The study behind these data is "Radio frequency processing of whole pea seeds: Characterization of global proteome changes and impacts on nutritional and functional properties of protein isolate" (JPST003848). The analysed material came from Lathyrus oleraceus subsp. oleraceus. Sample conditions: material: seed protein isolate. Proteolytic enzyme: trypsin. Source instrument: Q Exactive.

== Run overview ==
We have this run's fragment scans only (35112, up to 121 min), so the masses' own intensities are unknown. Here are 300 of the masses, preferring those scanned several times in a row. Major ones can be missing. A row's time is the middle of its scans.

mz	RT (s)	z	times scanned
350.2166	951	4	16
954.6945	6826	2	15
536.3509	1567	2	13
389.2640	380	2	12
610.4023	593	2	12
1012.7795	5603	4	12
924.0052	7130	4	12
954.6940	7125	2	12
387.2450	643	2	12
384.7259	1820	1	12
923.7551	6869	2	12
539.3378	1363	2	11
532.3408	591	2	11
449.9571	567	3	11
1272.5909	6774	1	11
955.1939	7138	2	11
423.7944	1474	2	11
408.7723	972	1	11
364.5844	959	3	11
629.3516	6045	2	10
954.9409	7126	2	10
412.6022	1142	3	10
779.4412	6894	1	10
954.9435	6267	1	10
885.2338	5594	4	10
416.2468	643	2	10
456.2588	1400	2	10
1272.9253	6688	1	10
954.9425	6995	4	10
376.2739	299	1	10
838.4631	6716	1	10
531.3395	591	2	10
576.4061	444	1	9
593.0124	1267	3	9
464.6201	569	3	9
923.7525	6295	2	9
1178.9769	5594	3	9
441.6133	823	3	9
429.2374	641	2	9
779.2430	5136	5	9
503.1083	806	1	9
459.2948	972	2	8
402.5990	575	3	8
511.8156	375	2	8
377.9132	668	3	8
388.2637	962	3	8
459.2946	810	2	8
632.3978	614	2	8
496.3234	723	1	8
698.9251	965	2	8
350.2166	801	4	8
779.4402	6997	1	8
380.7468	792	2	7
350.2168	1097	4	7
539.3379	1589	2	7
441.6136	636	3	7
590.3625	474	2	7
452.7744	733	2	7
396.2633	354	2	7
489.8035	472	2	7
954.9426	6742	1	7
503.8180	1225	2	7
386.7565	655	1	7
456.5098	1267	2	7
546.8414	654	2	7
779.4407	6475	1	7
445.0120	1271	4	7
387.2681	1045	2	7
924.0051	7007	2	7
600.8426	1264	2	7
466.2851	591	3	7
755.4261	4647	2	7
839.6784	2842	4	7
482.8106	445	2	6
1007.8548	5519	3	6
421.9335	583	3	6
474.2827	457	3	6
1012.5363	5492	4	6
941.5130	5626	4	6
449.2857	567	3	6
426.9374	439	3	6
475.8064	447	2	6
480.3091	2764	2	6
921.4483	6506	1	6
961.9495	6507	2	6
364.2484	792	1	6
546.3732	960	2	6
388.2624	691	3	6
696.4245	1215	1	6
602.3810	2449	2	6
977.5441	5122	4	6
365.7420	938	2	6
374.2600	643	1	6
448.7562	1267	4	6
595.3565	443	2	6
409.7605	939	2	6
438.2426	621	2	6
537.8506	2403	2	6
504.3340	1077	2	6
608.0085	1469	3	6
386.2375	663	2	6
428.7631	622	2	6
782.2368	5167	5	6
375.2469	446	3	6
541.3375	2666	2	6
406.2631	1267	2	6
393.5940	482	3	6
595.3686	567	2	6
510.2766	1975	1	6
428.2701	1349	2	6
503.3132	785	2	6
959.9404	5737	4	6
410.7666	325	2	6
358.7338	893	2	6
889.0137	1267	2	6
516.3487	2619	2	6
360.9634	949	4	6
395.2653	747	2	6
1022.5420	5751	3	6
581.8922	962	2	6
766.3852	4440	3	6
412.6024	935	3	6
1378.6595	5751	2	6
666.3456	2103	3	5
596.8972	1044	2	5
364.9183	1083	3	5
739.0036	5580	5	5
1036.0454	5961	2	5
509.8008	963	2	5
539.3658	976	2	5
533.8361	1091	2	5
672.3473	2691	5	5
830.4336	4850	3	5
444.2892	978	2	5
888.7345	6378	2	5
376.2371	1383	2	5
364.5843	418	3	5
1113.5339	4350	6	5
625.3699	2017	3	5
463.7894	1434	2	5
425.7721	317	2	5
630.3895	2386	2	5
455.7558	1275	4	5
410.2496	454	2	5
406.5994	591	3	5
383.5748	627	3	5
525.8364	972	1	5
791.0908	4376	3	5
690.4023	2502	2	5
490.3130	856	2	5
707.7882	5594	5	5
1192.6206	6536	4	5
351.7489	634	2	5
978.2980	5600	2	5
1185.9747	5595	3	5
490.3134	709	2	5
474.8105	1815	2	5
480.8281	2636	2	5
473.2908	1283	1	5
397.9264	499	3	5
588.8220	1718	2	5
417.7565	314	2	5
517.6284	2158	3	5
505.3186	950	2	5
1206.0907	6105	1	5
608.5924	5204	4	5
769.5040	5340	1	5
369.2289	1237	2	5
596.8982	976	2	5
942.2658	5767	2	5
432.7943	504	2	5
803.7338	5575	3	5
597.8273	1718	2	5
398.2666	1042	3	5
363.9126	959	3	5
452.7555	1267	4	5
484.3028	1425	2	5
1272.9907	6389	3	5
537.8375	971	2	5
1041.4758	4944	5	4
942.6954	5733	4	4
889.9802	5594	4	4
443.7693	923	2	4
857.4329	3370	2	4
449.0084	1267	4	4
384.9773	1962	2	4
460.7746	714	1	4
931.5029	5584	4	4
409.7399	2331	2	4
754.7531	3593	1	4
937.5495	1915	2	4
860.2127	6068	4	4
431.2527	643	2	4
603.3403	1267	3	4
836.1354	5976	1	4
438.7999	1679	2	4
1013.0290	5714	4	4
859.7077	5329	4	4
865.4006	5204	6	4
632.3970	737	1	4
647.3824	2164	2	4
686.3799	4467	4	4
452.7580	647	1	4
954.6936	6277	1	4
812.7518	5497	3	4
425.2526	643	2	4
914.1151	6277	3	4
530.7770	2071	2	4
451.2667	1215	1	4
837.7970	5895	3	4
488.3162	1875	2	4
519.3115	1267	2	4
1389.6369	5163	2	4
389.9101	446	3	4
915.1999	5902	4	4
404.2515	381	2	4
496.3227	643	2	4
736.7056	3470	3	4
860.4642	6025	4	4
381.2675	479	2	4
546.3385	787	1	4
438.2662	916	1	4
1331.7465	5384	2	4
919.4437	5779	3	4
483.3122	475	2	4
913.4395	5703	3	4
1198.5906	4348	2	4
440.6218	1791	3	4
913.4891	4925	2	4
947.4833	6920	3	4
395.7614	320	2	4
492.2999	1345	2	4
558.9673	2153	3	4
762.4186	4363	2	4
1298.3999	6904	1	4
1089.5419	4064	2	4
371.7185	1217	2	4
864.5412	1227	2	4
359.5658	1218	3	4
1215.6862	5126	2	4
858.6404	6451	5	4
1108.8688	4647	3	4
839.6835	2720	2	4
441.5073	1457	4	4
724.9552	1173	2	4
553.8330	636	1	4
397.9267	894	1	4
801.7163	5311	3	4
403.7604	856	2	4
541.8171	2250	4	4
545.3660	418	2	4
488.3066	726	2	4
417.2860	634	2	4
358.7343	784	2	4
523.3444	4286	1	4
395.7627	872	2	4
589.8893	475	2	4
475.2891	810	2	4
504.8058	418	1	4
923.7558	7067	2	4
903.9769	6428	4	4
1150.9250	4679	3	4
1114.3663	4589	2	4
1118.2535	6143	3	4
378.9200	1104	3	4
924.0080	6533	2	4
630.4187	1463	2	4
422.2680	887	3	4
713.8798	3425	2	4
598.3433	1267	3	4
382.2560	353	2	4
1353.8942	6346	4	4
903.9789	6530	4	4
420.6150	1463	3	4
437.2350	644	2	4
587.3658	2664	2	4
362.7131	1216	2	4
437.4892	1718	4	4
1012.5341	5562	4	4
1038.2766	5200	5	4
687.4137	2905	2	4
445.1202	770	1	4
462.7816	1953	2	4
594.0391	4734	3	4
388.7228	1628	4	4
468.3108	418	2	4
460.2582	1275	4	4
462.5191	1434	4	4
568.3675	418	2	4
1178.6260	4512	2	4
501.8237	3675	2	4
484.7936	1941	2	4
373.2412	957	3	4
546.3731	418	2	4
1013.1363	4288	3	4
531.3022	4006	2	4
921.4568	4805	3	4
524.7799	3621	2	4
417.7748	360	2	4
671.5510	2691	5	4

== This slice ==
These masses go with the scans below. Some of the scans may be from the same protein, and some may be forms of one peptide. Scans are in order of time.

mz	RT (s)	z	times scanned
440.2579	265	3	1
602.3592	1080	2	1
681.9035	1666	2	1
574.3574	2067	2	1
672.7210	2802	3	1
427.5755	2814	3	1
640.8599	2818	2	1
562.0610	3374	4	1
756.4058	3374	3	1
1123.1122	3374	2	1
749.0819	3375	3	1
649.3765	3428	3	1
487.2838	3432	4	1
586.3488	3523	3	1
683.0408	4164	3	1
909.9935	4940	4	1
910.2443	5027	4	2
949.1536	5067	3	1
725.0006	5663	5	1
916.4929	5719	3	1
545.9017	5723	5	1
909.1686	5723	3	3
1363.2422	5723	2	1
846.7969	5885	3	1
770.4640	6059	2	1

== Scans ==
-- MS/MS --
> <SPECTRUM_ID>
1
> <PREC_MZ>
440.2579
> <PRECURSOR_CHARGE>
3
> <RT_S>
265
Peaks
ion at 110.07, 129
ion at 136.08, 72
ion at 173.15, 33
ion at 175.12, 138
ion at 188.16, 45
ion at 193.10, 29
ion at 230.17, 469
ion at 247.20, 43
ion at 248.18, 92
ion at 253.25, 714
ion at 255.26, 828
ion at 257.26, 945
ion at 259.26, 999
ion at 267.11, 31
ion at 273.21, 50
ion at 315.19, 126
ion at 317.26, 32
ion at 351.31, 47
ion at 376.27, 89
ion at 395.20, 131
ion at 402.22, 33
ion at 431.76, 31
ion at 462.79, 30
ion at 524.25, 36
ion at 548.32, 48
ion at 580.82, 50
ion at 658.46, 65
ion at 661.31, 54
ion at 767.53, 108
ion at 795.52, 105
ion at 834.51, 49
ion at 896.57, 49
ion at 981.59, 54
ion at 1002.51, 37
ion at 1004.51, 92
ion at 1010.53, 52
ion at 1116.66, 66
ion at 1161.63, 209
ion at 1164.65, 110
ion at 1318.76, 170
Likeliest peptide: (tmt)-AK(tmt)HEGYR
ID confidence: 90%
From: Seed biotin-containing protein SBP65 (SBP65, Q41060)
Ion assignments: 110.07 is Imm-H | 136.08 is Imm-Y | 175.12 is y1 | 230.17 is cleaved tag | 273.21 is a1 | 395.20 is y3 | 462.79 is b4²⁺ | 524.25 is y4 | 658.46 is b2 | 661.31 is y5 | 767.53 is a3 | 795.52 is b3 | 981.59 is b5 | 1318.76 is prec

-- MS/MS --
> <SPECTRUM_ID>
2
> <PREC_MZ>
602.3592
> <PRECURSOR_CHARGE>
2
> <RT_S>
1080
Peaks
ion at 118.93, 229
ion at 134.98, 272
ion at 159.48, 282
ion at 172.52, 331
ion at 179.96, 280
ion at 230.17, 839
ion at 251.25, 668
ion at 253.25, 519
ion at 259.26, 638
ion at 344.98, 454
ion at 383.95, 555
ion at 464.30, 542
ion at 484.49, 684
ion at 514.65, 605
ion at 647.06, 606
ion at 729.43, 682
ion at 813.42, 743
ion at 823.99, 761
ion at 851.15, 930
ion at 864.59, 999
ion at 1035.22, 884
Likeliest peptide: no reliable match

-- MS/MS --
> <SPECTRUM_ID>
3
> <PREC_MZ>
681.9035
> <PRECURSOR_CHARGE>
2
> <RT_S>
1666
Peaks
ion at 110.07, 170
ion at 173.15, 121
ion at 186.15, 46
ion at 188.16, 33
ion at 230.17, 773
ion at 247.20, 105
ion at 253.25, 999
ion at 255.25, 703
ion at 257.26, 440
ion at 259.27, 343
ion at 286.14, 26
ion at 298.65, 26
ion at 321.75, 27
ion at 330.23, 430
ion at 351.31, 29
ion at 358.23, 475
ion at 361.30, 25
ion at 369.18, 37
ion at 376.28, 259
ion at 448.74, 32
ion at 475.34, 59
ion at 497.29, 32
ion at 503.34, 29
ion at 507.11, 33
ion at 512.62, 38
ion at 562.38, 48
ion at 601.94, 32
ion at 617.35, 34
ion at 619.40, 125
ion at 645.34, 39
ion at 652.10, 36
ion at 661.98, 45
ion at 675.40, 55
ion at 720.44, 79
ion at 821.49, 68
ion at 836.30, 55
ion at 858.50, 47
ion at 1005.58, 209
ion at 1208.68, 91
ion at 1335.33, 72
Likeliest peptide: (tmt)-QPSTTGSVK(tmt)
ID confidence: 99%
From: 3-isopropylmalate dehydratase large subunit (KIW84_063459, A0A9D4W7R0)
Ion assignments: 230.17 is cleaved tag | 286.14 is int. PST | 330.23 is a1 | 358.23 is b1 | 376.28 is y1 | 475.34 is y2 | 562.38 is y3 | 619.40 is y4 | 720.44 is y5 | 821.49 is y6 | 1005.58 is y8

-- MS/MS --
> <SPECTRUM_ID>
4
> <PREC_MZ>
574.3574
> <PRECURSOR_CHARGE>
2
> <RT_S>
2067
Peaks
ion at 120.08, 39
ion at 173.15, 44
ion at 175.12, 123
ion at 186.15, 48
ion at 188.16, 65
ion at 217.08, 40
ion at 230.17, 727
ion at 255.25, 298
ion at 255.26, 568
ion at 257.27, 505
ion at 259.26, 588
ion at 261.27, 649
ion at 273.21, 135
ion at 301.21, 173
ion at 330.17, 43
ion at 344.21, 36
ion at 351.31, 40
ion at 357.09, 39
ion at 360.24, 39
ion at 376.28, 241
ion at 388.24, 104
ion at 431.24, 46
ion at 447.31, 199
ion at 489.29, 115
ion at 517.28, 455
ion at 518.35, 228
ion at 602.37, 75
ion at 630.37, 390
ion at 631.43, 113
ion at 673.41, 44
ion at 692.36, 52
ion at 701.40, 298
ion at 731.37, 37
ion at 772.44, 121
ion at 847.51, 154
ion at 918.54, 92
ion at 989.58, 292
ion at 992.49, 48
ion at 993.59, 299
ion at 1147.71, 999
Likeliest peptide: (tmt)-ASELAAK(tmt)
ID confidence: 99%
From: Seed biotin-containing protein SBP65 (SBP65, Q41060)
Ion assignments: 230.17 is cleaved tag | 273.21 is a1 | 301.21 is b1 | 330.17 is int. SEL | 360.24 is a2 | 376.28 is y1 | 388.24 is b2 | 447.31 is y2 | 489.29 is a3 | 517.28 is b3 | 518.35 is y3 | 602.37 is a4 | 630.37 is b4 | 631.43 is y4 | 673.41 is a5 | 701.40 is b5 | 772.44 is b6 | 847.51 is y6 | 1147.71 is prec

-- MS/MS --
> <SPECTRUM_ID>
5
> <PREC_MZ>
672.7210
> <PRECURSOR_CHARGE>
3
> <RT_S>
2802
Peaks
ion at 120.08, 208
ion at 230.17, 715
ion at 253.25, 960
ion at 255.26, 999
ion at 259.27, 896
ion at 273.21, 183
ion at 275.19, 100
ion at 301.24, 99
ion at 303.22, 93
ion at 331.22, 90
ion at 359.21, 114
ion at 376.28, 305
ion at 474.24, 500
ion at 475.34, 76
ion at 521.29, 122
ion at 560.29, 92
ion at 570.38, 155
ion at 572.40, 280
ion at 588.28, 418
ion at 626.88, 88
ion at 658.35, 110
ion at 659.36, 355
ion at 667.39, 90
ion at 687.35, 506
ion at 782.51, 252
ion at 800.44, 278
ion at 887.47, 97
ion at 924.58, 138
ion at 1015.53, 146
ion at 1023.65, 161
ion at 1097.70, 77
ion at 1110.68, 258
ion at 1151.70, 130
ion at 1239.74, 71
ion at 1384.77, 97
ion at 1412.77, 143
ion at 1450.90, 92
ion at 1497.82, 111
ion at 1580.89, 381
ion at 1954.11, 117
Likeliest peptide: unknown

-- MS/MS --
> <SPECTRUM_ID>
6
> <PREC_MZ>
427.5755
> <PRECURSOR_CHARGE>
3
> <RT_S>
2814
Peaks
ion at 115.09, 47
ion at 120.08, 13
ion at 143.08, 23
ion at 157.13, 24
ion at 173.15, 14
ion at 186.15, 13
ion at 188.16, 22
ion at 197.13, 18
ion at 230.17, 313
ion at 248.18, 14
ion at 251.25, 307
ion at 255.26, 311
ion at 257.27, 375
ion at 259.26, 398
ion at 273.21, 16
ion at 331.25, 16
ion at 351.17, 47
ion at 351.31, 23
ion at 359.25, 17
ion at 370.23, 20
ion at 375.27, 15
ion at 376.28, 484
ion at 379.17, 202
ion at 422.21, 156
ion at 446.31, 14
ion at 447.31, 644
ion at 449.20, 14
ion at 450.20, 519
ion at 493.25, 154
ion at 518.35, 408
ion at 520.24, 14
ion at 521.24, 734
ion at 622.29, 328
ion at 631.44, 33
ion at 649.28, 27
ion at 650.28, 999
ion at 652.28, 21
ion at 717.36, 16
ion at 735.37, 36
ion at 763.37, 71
Likeliest peptide: [+229.1629]-C[+45.9877]AAEIAAK[+229.1629]
ID confidence: 90%
From: Seed biotin-containing protein SBP65 (SBP65, Q41060)
Ion assignments: 115.09 is int. AA-CO | 143.08 is int. AA | 230.17 is cleaved tag | 351.17 is a1 | 359.25 is y1-NH3 | 376.28 is y1 | 379.17 is b1 | 422.21 is a2 | 447.31 is y2 | 450.20 is b2 | 493.25 is a3 | 518.35 is y3 | 521.24 is b3 | 622.29 is a4 | 631.44 is y4 | 650.28 is b4 | 735.37 is a5 | 763.37 is b5

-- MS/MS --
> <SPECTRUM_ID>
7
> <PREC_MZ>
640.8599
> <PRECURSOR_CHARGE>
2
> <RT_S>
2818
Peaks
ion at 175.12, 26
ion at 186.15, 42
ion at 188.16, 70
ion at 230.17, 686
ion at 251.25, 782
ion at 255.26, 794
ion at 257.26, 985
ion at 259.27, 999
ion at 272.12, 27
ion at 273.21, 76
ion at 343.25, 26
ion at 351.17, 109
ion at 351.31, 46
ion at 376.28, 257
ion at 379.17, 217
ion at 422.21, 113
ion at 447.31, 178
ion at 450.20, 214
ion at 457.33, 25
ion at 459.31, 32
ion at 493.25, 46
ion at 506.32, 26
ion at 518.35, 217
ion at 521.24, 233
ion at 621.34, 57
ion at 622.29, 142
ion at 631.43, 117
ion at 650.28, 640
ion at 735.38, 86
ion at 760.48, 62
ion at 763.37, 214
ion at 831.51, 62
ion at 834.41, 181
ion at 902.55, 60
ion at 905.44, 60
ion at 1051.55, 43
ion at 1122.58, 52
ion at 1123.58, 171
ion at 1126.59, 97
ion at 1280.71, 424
Same neutral mass as scan 6, in a different charge state and at about the same time. The peaks in common include that scan's b2, b3, b4, b5, y1, y2, y3 and y4.
Likeliest peptide: [+229.1629]-C[+45.9877]AAEIAAK[+229.1629]
ID confidence: 90%
From: Seed biotin-containing protein SBP65 (SBP65, Q41060)
Ion assignments: 230.17 is cleaved tag | 272.12 is int. AAE | 351.17 is a1 | 376.28 is y1 | 379.17 is b1 | 422.21 is a2 | 447.31 is y2 | 450.20 is b2 | 493.25 is a3 | 518.35 is y3 | 521.24 is b3 | 622.29 is a4 | 631.43 is y4 | 650.28 is b4 | 735.38 is a5 | 760.48 is y5 | 763.37 is b5 | 831.51 is y6 | 834.41 is b6 | 902.55 is y7 | 905.44 is b7 | 1280.71 is prec

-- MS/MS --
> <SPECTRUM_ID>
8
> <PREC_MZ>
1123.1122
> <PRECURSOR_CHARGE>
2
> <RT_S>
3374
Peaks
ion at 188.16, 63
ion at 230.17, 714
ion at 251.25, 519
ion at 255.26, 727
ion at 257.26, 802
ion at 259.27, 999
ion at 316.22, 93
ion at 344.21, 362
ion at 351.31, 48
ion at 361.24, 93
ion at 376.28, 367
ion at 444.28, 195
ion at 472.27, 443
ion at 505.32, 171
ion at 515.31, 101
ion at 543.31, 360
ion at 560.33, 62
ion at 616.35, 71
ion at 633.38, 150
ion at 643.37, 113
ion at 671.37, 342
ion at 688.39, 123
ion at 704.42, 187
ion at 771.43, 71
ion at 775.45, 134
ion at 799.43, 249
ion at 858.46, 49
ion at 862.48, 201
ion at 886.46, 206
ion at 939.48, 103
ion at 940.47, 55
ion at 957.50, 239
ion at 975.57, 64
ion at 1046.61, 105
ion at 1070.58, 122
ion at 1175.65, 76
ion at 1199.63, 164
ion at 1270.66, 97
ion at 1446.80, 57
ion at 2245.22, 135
Likeliest peptide: (tmt)-NQAQQSALEALSAAQEK(tmt)
ID confidence: 99%
From: Seed biotin-containing protein SBP65 (SBP65, Q41060)
Ion assignments: 230.17 is cleaved tag | 316.22 is a1 | 344.21 is b1 | 376.28 is y1 | 444.28 is a2 | 472.27 is b2 | 505.32 is y2 | 515.31 is a3 | 543.31 is b3 | 616.35 is y3-NH3 | 633.38 is y3 | 643.37 is a4 | 671.37 is b4 | 704.42 is y4 | 771.43 is a5 | 775.45 is y5 | 799.43 is b5 | 858.46 is a6 | 862.48 is y6 | 886.46 is b6 | 939.48 is b7-H2O | 940.47 is b7-NH3 | 957.50 is b7 | 975.57 is y7 | 1046.61 is y8 | 1070.58 is b8 | 1175.65 is y9 | 1199.63 is b9 | 1270.66 is b10 | 1446.80 is y12 | 2245.22 is prec

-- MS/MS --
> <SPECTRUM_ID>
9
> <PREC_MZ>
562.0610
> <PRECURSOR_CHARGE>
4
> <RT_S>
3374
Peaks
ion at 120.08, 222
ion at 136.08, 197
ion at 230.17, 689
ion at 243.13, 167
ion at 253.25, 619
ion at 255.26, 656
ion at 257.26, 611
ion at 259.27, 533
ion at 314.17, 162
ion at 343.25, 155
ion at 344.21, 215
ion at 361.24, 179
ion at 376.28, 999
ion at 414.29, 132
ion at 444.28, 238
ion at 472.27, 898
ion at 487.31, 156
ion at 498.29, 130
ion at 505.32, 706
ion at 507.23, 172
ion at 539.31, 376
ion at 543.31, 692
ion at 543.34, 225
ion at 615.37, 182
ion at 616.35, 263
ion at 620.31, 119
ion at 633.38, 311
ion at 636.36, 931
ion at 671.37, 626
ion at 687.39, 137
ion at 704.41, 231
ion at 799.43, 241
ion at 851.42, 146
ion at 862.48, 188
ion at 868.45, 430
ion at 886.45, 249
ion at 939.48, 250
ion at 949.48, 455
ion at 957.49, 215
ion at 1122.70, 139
The same neutral mass as scan 8, in a different charge state and at about the same time. The peaks in common include scan 8's b5, b6, b7, y1, y2, y3, y4 and y6.
Likeliest peptide: (tmt)-NQAQQSALEALSAAQEK(tmt)
ID confidence: 99%
From: Seed biotin-containing protein SBP65 (SBP65, Q41060)
Ion assignments: 230.17 is cleaved tag | 243.13 is int. LE | 314.17 is int. ALE | 344.21 is b1 | 376.28 is y1 | 444.28 is a2 | 472.27 is b2 | 487.31 is y2-H2O | 505.32 is y2 | 543.31 is b3 | 615.37 is y3-H2O | 616.35 is y3-NH3 | 633.38 is y3 | 636.36 is y10-NH3²⁺ | 671.37 is b4 | 687.39 is y4-NH3 | 704.41 is y4 | 799.43 is b5 | 862.48 is y6 | 868.45 is b6-H2O | 886.45 is b6 | 939.48 is b7-H2O | 957.49 is b7

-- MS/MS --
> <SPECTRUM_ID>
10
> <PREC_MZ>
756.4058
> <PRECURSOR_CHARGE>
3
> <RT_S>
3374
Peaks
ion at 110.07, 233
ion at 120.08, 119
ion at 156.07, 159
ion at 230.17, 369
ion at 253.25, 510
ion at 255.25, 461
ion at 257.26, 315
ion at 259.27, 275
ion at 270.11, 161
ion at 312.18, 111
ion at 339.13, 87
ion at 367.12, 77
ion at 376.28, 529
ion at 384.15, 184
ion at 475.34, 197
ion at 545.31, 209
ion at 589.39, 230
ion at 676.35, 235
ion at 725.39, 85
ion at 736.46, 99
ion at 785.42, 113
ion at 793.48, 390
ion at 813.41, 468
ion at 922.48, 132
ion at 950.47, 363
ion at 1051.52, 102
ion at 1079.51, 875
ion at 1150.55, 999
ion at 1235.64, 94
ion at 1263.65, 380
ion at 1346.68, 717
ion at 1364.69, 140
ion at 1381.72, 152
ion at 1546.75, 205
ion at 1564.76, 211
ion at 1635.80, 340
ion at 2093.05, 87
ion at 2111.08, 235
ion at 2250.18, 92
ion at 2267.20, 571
Likeliest peptide: (tmt)-NQAQQSALEALSAAQEK(tmt), carrying a sodium ion in place of a proton (+21.982 Da) at an undetermined site
ID confidence: 30%
Could also be: (tmt)-RVEVATYNSDRGYAIPAR (confidence 15%)
From: Seed biotin-containing protein SBP65 (SBP65, Q41060), if the peptide is right
Ion assignments (top candidate): 230.17 is cleaved tag | 376.28 is y1 | 1381.72 is y11 | 1546.75 is b13-NH3 | 2267.20 is prec

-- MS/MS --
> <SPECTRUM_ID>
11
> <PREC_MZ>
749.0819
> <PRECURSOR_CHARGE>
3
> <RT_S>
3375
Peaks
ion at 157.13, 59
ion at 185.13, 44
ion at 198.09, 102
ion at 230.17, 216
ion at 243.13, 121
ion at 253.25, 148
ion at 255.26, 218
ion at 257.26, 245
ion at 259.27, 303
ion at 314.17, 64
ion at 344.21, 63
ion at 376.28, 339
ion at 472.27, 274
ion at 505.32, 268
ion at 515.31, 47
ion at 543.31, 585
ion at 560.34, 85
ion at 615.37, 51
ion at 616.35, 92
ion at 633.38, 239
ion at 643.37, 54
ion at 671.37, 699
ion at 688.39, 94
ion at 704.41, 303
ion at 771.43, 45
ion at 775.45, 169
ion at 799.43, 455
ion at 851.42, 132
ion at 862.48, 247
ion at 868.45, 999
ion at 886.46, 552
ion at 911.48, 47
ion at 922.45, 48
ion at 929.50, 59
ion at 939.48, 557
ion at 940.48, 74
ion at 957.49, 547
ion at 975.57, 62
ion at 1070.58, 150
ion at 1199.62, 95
The same neutral mass as scan 9, in a different charge state and at about the same time. The peaks in common include that scan's b5, b6, b7, y1, y2, y3, y4 and y6.
Likeliest peptide: (tmt)-NQAQQSALEALSAAQEK(tmt)
ID confidence: 99%
From: Seed biotin-containing protein SBP65 (SBP65, Q41060)
Ion assignments: 157.13 is int. AL-CO | 185.13 is int. AL | 230.17 is cleaved tag | 243.13 is int. LE | 314.17 is int. ALE | 344.21 is b1 | 376.28 is y1 | 472.27 is b2 | 505.32 is y2 | 515.31 is a3 | 543.31 is b3 | 615.37 is y3-H2O | 616.35 is y3-NH3 | 633.38 is y3 | 643.37 is a4 | 671.37 is b4 | 704.41 is y4 | 771.43 is a5 | 775.45 is y5 | 799.43 is b5 | 862.48 is y6 | 868.45 is b6-H2O | 886.46 is b6 | 929.50 is a7 | 939.48 is b7-H2O | 940.48 is b7-NH3 | 957.49 is b7 | 975.57 is y7 | 1070.58 is b8 | 1199.62 is b9

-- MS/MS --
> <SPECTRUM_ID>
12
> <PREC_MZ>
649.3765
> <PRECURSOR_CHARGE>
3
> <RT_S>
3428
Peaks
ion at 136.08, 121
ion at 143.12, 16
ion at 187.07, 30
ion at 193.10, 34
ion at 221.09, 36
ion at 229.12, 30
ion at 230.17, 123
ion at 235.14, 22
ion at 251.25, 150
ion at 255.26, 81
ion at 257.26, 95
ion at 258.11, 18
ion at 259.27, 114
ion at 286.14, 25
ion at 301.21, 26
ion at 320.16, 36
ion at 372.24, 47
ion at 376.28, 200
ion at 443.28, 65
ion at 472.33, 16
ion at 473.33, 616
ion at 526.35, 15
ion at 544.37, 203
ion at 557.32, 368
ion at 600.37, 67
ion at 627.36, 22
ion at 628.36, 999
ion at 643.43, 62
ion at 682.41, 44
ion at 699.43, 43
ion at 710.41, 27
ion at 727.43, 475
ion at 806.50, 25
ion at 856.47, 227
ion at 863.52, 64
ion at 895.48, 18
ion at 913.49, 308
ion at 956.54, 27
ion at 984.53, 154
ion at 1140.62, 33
Likeliest peptide: (tmt)-AAANAVEGAVGYVAPK(tmt)
ID confidence: 99%
From: Seed biotin-containing protein SBP65 (SBP65, Q41060)
Ion assignments: 136.08 is Imm-Y | 187.07 is int. EG | 193.10 is int. GY-CO | 221.09 is int. GY | 229.12 is int. VE | 230.17 is cleaved tag | 258.11 is int. EGA | 286.14 is int. VEG | 301.21 is b1 | 320.16 is int. VGY | 372.24 is b2 | 376.28 is y1 | 443.28 is b3 | 473.33 is y2 | 526.35 is y3-H2O | 544.37 is y3 | 557.32 is b4 | 600.37 is a5 | 628.36 is b5 | 643.43 is y4 | 699.43 is a6 | 710.41 is b6-NH3 | 727.43 is b6 | 806.50 is y5 | 856.47 is b7 | 863.52 is y6 | 895.48 is b8-H2O | 913.49 is b8 | 956.54 is a9 | 984.53 is b9 | 1140.62 is b11

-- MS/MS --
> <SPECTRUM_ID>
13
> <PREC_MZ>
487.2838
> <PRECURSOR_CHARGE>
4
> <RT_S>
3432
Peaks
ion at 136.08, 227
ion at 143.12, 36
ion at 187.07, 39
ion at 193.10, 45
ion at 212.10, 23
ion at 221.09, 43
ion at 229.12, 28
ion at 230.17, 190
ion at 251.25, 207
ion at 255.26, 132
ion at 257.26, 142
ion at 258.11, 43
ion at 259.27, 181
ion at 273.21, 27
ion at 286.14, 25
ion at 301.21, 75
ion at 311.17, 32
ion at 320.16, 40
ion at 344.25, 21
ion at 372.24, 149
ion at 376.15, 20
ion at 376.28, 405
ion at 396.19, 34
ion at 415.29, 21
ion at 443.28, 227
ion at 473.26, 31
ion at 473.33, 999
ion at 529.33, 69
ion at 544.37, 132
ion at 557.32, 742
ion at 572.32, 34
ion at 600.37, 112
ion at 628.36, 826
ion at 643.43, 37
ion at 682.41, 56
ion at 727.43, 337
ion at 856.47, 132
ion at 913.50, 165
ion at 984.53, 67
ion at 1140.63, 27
The same neutral mass as scan 12, in a different charge state and at about the same time. Shared peaks include scan 12's b7, b8, b9, b11, y1, y2, y3 and y4.
Likeliest peptide: (tmt)-AAANAVEGAVGYVAPK(tmt)
ID confidence: 99%
From: Seed biotin-containing protein SBP65 (SBP65, Q41060)
Ion assignments: 136.08 is Imm-Y | 187.07 is int. EG | 193.10 is int. GY-CO | 221.09 is int. GY | 229.12 is int. VE | 230.17 is cleaved tag | 258.11 is int. EGA | 273.21 is a1 | 286.14 is int. VEG | 301.21 is b1 | 320.16 is int. VGY | 344.25 is a2 | 372.24 is b2 | 376.28 is y1 | 415.29 is a3 | 443.28 is b3 | 473.33 is y2 | 529.33 is a4 | 544.37 is y3 | 557.32 is b4 | 600.37 is a5 | 628.36 is b5 | 643.43 is y4 | 727.43 is b6 | 856.47 is b7 | 913.50 is b8 | 984.53 is b9 | 1140.63 is b11

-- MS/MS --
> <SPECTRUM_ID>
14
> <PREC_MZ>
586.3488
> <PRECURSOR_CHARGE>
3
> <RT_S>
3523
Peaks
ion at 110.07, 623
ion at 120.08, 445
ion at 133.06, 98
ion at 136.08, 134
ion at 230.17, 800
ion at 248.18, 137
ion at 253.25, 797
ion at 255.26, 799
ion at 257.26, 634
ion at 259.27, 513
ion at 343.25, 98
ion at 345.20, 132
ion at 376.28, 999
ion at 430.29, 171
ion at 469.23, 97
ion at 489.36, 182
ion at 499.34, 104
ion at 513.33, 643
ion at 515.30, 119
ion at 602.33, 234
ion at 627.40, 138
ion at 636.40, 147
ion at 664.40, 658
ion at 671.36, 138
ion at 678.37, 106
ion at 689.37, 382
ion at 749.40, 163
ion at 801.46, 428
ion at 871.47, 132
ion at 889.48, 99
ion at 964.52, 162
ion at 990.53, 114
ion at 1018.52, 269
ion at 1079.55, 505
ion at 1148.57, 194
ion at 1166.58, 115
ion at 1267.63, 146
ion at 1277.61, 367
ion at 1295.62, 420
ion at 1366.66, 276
Likeliest peptide: (tmt)-VGSESLSELLHK(tmt)
ID confidence: 99%
From: Glycosyltransferase (KIW84_012608, A0A9D5BI63)
Ion assignments: 110.07 is Imm-H | 230.17 is cleaved tag | 376.28 is y1 | 513.33 is y2 | 602.33 is b4 | 671.36 is b5-H2O | 689.37 is b5 | 871.47 is b7-H2O | 889.48 is b7 | 990.53 is a8 | 1018.52 is b8

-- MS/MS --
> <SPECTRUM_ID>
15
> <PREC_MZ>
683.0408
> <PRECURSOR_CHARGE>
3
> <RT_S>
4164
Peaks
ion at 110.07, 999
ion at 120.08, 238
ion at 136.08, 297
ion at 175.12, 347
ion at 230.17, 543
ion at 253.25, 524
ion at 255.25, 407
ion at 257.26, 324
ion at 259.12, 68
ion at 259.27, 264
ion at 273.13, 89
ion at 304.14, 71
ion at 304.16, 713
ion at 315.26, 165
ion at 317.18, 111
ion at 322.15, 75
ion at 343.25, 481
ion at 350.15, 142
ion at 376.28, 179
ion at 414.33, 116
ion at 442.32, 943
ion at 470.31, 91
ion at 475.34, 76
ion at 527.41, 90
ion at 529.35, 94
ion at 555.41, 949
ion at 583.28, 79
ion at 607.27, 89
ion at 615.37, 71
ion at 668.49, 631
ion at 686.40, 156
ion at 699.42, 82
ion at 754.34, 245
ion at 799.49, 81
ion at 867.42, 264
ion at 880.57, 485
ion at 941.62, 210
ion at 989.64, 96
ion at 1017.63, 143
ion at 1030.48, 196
Likeliest peptide: (tmt)-LVIIPDHYIFTSDER
ID confidence: 99%
From: 3-isopropylmalate dehydratase large subunit (KIW84_063459, A0A9D4W7R0)
Ion assignments: 110.07 is Imm-H | 120.08 is Imm-F | 136.08 is Imm-Y | 175.12 is y1 | 230.17 is cleaved tag | 304.16 is y2 | 315.26 is a1 | 343.25 is b1 | 350.15 is int. PDH | 414.33 is a2 | 442.32 is b2 | 527.41 is a3 | 555.41 is b3 | 607.27 is y5 | 668.49 is b4 | 754.34 is y6 | 867.42 is y7 | 880.57 is b6 | 989.64 is a7 | 1017.63 is b7 | 1030.48 is y8

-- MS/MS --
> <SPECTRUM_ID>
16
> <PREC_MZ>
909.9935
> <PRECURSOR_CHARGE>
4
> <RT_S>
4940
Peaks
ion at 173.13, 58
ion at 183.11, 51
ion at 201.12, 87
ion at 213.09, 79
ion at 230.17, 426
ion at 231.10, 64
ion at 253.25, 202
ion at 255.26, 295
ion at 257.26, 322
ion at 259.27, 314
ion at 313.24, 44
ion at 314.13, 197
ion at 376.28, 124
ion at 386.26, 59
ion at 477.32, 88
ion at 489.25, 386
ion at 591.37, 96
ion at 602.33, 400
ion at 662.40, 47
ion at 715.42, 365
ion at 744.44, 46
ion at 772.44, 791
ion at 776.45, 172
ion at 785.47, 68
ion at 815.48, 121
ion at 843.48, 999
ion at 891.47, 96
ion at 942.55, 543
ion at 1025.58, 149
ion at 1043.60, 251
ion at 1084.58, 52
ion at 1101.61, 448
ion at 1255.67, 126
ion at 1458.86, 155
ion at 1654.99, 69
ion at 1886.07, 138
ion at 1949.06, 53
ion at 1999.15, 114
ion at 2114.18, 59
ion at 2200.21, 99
Likeliest peptide: (tmt)-GSDILGAVTETVSDIGSSM(ox)IK(tmt)PIDNANTK(tmt)
ID confidence: 99%
From: Seed biotin-containing protein SBP65 (SBP65, Q41060)
Ion assignments: 173.13 is int. VT-CO | 183.11 is int. VT-H2O | 201.12 is int. VT | 213.09 is int. TE-H2O | 230.17 is cleaved tag | 231.10 is int. TE | 376.28 is y1 | 477.32 is y2 | 489.25 is b3 | 591.37 is y3 | 602.33 is b4 | 662.40 is y4 | 715.42 is b5 | 744.44 is a6 | 772.44 is b6 | 776.45 is y5 | 815.48 is a7 | 843.48 is b7 | 891.47 is y6 | 942.55 is b8 | 1025.58 is b9-H2O | 1043.60 is b9 | 1084.58 is y8-NH3 | 1101.61 is y8 | 1255.67 is b11-H2O | 1458.86 is y9 | 1654.99 is y11-CH4SO | 1886.07 is y14-CH4SO | 1999.15 is y15-CH4SO | 2114.18 is y16-CH4SO

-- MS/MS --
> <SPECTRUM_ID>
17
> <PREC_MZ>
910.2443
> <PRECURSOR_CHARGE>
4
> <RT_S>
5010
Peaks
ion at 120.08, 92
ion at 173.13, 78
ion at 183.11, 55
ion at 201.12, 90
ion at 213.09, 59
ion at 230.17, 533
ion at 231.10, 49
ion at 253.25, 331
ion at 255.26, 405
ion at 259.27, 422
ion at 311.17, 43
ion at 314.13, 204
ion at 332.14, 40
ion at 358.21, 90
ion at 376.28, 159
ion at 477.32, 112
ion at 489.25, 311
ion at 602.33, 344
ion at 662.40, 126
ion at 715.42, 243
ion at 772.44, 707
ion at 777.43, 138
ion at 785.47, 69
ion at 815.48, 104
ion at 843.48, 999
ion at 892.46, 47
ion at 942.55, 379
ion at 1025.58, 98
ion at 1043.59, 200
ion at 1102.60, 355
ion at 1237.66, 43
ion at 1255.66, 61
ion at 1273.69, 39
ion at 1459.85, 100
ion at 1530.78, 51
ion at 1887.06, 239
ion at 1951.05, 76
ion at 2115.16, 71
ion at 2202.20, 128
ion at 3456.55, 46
Relative to scan 16, the neutral mass is about 1.00 Da heavier. Shared peaks include scan 16's b5, b6, b7, b8, b9, y1, y2 and y4. Moved by the same mass: scan 16's y6 to 892.46, y8 to 1102.60, y9 to 1459.85.
Likeliest peptide: (tmt)-GSDILGAVTETVSDIGSSM(ox)IK(tmt)PIDN(deam)ANTK(tmt)
ID confidence: 98%
From: Seed biotin-containing protein SBP65 (SBP65, Q41060)
Ion assignments: 173.13 is int. VT-CO | 183.11 is int. VT-H2O | 201.12 is int. VT | 213.09 is int. TE-H2O | 230.17 is cleaved tag | 231.10 is int. TE | 314.13 is int. TET-H2O | 332.14 is int. TET | 376.28 is y1 | 477.32 is y2 | 489.25 is b3 | 602.33 is b4 | 662.40 is y4 | 715.42 is b5 | 772.44 is b6 | 777.43 is y5 | 815.48 is a7 | 843.48 is b7 | 892.46 is y6 | 942.55 is b8 | 1025.58 is b9-H2O | 1043.59 is b9 | 1102.60 is y8 | 1255.66 is b11-H2O | 1273.69 is b11 | 1459.85 is y9 | 1887.06 is y14-CH4SO | 1951.05 is y14 | 2115.16 is y16-CH4SO | 2202.20 is y17-CH4SO

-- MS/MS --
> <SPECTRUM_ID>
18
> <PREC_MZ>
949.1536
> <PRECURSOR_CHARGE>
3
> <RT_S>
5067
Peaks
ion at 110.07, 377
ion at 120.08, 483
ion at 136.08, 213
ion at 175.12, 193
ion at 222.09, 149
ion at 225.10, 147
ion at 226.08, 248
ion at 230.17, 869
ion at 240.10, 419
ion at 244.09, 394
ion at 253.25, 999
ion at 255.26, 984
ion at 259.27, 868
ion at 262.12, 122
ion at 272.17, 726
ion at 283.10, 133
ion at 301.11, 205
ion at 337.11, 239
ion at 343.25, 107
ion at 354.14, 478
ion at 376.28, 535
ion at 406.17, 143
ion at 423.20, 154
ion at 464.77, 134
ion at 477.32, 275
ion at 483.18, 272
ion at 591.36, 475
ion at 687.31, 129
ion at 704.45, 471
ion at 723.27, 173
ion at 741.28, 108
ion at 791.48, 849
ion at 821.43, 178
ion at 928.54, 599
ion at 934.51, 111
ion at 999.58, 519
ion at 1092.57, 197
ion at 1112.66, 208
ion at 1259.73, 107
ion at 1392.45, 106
Likeliest peptide: (tmt)-EGEIYLASPYTAAASALTGYVTDPR
ID confidence: 60%
From: 3-isopropylmalate dehydratase large subunit (KIW84_063459, A0A9D4W7R0), if the peptide is right
Ion assignments: 136.08 is Imm-Y | 175.12 is y1 | 230.17 is cleaved tag | 272.17 is y2 | 821.43 is b5 | 934.51 is b6 | 1092.57 is b8

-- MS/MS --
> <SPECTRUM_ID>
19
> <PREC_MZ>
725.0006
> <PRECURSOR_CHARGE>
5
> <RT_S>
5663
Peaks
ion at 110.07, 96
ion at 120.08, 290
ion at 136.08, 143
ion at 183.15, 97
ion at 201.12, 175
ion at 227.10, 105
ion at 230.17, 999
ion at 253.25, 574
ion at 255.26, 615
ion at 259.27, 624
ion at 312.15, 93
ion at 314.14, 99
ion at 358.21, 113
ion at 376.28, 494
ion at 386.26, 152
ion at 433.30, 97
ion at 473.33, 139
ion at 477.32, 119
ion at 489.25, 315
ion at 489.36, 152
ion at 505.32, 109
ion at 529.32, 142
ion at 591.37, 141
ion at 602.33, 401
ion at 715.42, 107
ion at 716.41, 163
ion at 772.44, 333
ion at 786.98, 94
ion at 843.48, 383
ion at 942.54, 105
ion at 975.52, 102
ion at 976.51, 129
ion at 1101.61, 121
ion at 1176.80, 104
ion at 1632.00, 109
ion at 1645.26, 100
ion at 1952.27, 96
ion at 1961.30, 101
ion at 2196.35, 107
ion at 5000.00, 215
Relative to scan 16, this peptide measures about 15.98 Da lighter. The peaks in common include that scan's b5, b6, b7, b8, y1, y2, y3 and y8.
Likeliest peptide: (tmt)-GSDILGAVTETVSDIGSSMIK(tmt)PIDNANTK(tmt)
ID confidence: 90%
From: Seed biotin-containing protein SBP65 (SBP65, Q41060)
Ion assignments: 230.17 is cleaved tag | 376.28 is y1 | 477.32 is y2 | 489.25 is b3 | 591.37 is y3 | 602.33 is b4 | 715.42 is b5 | 772.44 is b6 | 843.48 is b7 | 942.54 is b8 | 1101.61 is y8

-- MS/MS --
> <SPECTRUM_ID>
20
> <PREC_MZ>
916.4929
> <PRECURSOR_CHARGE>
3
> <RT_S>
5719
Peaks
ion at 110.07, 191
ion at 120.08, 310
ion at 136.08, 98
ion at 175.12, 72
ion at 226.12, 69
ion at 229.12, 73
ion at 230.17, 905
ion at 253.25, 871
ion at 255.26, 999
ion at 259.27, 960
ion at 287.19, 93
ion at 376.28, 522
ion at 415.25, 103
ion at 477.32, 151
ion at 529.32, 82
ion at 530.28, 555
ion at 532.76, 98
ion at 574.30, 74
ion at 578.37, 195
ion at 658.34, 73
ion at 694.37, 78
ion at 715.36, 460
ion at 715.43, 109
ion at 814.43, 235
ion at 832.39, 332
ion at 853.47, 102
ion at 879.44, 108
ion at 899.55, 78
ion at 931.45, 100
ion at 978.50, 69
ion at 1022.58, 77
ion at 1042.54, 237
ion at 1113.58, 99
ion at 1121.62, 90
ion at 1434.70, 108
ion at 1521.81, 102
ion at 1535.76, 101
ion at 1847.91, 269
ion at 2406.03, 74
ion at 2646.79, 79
Likeliest peptide: (tmt)-GQDAGGVLDAIGETIAEIAHTTK(tmt) + a sodium ion in place of a proton (+21.982 Da) (site open)
ID confidence: 90%
From: Seed biotin-containing protein SBP65 (SBP65, Q41060)
Ion assignments: 110.07 is Imm-H | 230.17 is cleaved tag | 287.19 is b1 | 376.28 is y1 | 415.25 is b2 | 477.32 is y2 | 530.28 is b3 | 578.37 is y3 | 658.34 is b5 | 715.36 is b6 | 715.43 is y4 | 814.43 is b7 | 853.47 is y14²⁺ | 899.55 is y6 | 1042.54 is b9 | 1113.58 is b10 | 1434.70 is b13 | 1521.81 is y12 | 1535.76 is b14

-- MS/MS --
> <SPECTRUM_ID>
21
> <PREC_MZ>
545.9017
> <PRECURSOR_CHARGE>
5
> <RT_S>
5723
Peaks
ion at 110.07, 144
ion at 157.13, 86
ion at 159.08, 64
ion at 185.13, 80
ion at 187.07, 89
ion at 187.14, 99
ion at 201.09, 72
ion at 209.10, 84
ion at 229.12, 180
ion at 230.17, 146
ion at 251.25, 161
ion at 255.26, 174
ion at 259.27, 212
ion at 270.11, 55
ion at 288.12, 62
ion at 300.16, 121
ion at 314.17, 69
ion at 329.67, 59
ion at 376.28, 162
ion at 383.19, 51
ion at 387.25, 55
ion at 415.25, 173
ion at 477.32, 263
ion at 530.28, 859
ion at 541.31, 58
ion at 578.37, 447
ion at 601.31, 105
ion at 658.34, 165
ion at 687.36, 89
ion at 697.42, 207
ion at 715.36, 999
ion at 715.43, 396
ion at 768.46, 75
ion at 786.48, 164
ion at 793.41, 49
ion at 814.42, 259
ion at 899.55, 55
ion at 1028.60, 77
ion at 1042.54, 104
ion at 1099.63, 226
Relative to scan 20, the neutral mass is about 21.98 Da lighter. The peaks in common include scan 20's b6, b7, b9, y1, y2, y3, y4 and y6.
Likeliest peptide: (tmt)-GQDAGGVLDAIGETIAEIAHTTK(tmt)
ID confidence: 99%
From: Seed biotin-containing protein SBP65 (SBP65, Q41060)
Ion assignments: 110.07 is Imm-H | 157.13 is int. AI-CO | 159.08 is int. DA-CO | 185.13 is int. AI | 187.07 is int. DA | 201.09 is int. AE | 209.10 is int. AH | 229.12 is int. LD | 230.17 is cleaved tag | 270.11 is int. GET-H2O | 288.12 is int. GET | 300.16 is int. LDA | 314.17 is int. IAE | 376.28 is y1 | 387.25 is a2 | 415.25 is b2 | 477.32 is y2 | 530.28 is b3 | 541.31 is y8-H2O²⁺ | 578.37 is y3 | 601.31 is b4 | 658.34 is b5 | 687.36 is a6 | 697.42 is y4-H2O | 715.36 is b6 | 715.43 is y4 | 768.46 is y5-H2O | 814.42 is b7 | 899.55 is y6 | 1028.60 is y7 | 1042.54 is b9 | 1099.63 is y8

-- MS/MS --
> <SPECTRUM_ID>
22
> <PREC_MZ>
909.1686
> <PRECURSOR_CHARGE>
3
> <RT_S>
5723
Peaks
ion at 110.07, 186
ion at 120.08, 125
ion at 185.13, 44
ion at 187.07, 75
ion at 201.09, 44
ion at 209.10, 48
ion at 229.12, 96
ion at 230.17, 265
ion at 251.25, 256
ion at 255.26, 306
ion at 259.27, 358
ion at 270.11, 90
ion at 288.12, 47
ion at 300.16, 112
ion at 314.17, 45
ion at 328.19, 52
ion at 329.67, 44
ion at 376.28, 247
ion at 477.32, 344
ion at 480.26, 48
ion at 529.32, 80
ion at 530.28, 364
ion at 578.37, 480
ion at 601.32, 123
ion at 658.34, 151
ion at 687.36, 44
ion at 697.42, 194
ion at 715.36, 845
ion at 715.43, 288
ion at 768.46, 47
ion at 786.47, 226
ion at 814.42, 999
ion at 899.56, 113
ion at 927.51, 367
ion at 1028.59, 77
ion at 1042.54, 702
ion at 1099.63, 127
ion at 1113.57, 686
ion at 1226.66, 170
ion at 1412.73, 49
Same neutral mass as scan 21, in a different charge state and at about the same time. Recurring here: scan 21's b9, y1, y2, y3, y4, y6, y7 and y8.
Likeliest peptide: (tmt)-GQDAGGVLDAIGETIAEIAHTTK(tmt)
ID confidence: 99%
From: Seed biotin-containing protein SBP65 (SBP65, Q41060)
Ion assignments: 110.07 is Imm-H | 185.13 is int. AI | 187.07 is int. DA | 201.09 is int. AE | 209.10 is int. AH | 229.12 is int. LD | 230.17 is cleaved tag | 270.11 is int. GET-H2O | 288.12 is int. GET | 300.16 is int. LDA | 314.17 is int. IAE | 328.19 is int. VLD | 376.28 is y1 | 477.32 is y2 | 530.28 is b3 | 578.37 is y3 | 601.32 is b4 | 658.34 is b5 | 687.36 is a6 | 697.42 is y4-H2O | 715.36 is b6 | 715.43 is y4 | 768.46 is y5-H2O | 786.47 is y5 | 814.42 is b7 | 899.56 is y6 | 927.51 is b8 | 1028.59 is y7 | 1042.54 is b9 | 1099.63 is y8 | 1113.57 is b10 | 1226.66 is b11 | 1412.73 is b13

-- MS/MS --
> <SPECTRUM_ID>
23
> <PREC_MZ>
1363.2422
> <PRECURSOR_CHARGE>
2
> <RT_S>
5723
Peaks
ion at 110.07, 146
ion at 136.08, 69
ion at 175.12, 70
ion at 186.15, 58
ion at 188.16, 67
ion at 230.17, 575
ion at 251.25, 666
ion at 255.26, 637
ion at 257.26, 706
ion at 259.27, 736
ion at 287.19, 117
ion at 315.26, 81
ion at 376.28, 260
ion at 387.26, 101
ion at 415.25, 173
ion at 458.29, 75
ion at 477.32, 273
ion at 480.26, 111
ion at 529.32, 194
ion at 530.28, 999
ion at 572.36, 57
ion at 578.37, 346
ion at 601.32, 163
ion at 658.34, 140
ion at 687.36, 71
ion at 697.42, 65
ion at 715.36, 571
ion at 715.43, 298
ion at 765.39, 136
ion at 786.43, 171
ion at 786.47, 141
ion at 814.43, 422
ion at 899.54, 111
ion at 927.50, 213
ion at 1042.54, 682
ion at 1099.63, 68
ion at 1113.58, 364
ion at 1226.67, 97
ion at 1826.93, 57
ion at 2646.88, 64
Same neutral mass as scan 21, in a different charge state and at about the same time. Shared peaks include that scan's b7, b9, y1, y2, y3, y4, y6 and y8.
Likeliest peptide: (tmt)-GQDAGGVLDAIGETIAEIAHTTK(tmt)
ID confidence: 99%
From: Seed biotin-containing protein SBP65 (SBP65, Q41060)
Ion assignments: 110.07 is Imm-H | 230.17 is cleaved tag | 287.19 is b1 | 376.28 is y1 | 387.26 is a2 | 415.25 is b2 | 477.32 is y2 | 530.28 is b3 | 578.37 is y3 | 601.32 is b4 | 658.34 is b5 | 687.36 is a6 | 697.42 is y4-H2O | 715.36 is b6 | 715.43 is y4 | 786.43 is a7 | 786.47 is y5 | 814.43 is b7 | 899.54 is y6 | 927.50 is b8 | 1042.54 is b9 | 1099.63 is y8 | 1113.58 is b10 | 1226.67 is b11 | 1826.93 is b17

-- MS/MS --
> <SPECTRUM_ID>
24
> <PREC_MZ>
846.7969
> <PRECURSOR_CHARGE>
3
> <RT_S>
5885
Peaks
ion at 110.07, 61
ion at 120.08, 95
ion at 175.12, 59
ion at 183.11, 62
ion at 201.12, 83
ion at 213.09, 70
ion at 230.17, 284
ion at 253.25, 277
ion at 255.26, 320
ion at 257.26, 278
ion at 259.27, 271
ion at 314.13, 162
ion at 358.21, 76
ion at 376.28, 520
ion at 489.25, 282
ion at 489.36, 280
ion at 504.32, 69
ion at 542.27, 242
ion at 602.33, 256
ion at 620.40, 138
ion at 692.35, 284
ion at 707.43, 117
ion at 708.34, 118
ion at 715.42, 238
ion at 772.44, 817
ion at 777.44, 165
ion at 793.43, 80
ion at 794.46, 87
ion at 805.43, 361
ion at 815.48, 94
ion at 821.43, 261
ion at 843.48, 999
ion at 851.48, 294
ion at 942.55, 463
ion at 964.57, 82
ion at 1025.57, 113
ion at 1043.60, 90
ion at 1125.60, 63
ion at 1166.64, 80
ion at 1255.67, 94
Against scan 19, the neutral mass is about 1082.60 Da lighter. Shared peaks include scan 19's b3, b4, b5, b6, b7, b8 and y1.
Likeliest peptide: (tmt)-GSDILGAVTETVSDIGSSMIK(tmt)
ID confidence: 99%
From: Seed biotin-containing protein SBP65 (SBP65, Q41060)
Ion assignments: 183.11 is int. VT-H2O | 201.12 is int. VT | 230.17 is cleaved tag | 376.28 is y1 | 489.25 is b3 | 489.36 is y2 | 602.33 is b4 | 620.40 is y3 | 707.43 is y4 | 715.42 is b5 | 772.44 is b6 | 777.44 is y5-NH3 | 794.46 is y5 | 815.48 is a7 | 843.48 is b7 | 851.48 is y6 | 942.55 is b8 | 964.57 is y7 | 1025.57 is y18²⁺ | 1043.60 is b9 | 1166.64 is y9 | 1255.67 is b11-H2O

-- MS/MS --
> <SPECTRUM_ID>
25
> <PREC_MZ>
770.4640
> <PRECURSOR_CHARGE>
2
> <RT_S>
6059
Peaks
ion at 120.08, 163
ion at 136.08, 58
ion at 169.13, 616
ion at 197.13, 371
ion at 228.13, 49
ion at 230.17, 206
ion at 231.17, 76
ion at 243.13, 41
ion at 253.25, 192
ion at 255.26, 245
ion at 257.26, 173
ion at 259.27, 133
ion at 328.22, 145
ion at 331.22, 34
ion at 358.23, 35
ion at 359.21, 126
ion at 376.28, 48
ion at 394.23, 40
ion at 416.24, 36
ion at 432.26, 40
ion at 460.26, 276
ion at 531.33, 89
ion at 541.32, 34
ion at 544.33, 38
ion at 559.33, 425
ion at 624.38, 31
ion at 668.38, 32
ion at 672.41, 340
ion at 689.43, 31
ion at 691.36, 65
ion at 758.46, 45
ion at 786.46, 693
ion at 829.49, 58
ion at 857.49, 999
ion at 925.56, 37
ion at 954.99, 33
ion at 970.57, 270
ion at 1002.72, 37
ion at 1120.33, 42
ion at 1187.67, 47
Likeliest peptide: (tmt)-ETVLNALLEPVL
ID confidence: 99%
From: fructokinase (KIW84_058040, A0A9D4X3X4)
Ion assignments: 169.13 is int. PV-CO | 197.13 is int. PV | 228.13 is int. LN | 230.17 is cleaved tag | 231.17 is y2 | 243.13 is int. LE | 328.22 is y3 | 331.22 is a1 | 359.21 is b1 | 432.26 is a2 | 460.26 is b2 | 531.33 is a3 | 541.32 is b3-H2O | 559.33 is b3 | 672.41 is b4 | 758.46 is a5 | 786.46 is b5 | 829.49 is a6 | 857.49 is b6 | 970.57 is b7

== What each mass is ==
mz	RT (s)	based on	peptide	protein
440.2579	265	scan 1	(tmt)-AK(tmt)HEGYR	SBP65
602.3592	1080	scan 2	unknown	-
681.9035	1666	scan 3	(tmt)-QPSTTGSVK(tmt)	3-isopropylmalate dehydratase large subunit (A0A9D4W7R0)
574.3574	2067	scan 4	(tmt)-ASELAAK(tmt)	SBP65
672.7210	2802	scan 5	unknown	-
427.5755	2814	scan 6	[+229.1629]-C[+45.9877]AAEIAAK[+229.1629]	SBP65
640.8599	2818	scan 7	[+229.1629]-C[+45.9877]AAEIAAK[+229.1629]	SBP65
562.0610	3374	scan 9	(tmt)-NQAQQSALEALSAAQEK(tmt)	SBP65
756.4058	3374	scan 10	(tmt)-NQAQQSALEALSAAQEK(tmt) with a sodium ion in place of a proton (+21.982 Da); the site is not settled (only a guess)	SBP65, if the peptide is right
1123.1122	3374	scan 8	(tmt)-NQAQQSALEALSAAQEK(tmt)	SBP65
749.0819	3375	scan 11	(tmt)-NQAQQSALEALSAAQEK(tmt)	SBP65
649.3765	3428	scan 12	(tmt)-AAANAVEGAVGYVAPK(tmt)	SBP65
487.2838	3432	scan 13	(tmt)-AAANAVEGAVGYVAPK(tmt)	SBP65
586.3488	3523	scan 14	(tmt)-VGSESLSELLHK(tmt)	Glycosyltransferase (A0A9D5BI63)
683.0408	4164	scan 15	(tmt)-LVIIPDHYIFTSDER	3-isopropylmalate dehydratase large subunit (A0A9D4W7R0)
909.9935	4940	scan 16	(tmt)-GSDILGAVTETVSDIGSSM(ox)IK(tmt)PIDNANTK(tmt)	SBP65
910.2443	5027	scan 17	(tmt)-GSDILGAVTETVSDIGSSM(ox)IK(tmt)PIDN(deam)ANTK(tmt)	SBP65
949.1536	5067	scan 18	(tmt)-EGEIYLASPYTAAASALTGYVTDPR (uncertain)	3-isopropylmalate dehydratase large subunit (A0A9D4W7R0), if the peptide is right
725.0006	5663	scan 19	(tmt)-GSDILGAVTETVSDIGSSMIK(tmt)PIDNANTK(tmt)	SBP65
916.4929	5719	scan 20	(tmt)-GQDAGGVLDAIGETIAEIAHTTK(tmt), carrying a sodium ion in place of a proton (+21.982 Da) at an undetermined site	SBP65
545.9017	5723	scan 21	(tmt)-GQDAGGVLDAIGETIAEIAHTTK(tmt)	SBP65
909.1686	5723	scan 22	(tmt)-GQDAGGVLDAIGETIAEIAHTTK(tmt)	SBP65
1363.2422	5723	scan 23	(tmt)-GQDAGGVLDAIGETIAEIAHTTK(tmt)	SBP65
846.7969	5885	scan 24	(tmt)-GSDILGAVTETVSDIGSSMIK(tmt)	SBP65
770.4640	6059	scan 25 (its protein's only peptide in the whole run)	(tmt)-ETVLNALLEPVL	fructokinase (A0A9D4X3X4) (rests on one peptide)

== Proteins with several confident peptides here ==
- Scans 1, 4, 6, 7, 8, 9, 11, 12, 13, 16, 17, 19, 20, 21, 22, 23 and 24: 8 peptides of Seed biotin-containing protein SBP65 (SBP65, Q41060). These scans cover residues 173-189, 311-318, 348-370, 447-475, 488-510 and 538-544 of its 551 residues. Scan 10 may belong here too.
- Scans 3 and 15: 2 peptides of 3-isopropylmalate dehydratase large subunit (KIW84_063459, A0A9D4W7R0). These scans cover residues 56-64 and 126-140 of its 509 residues. Scan 18 may belong here too.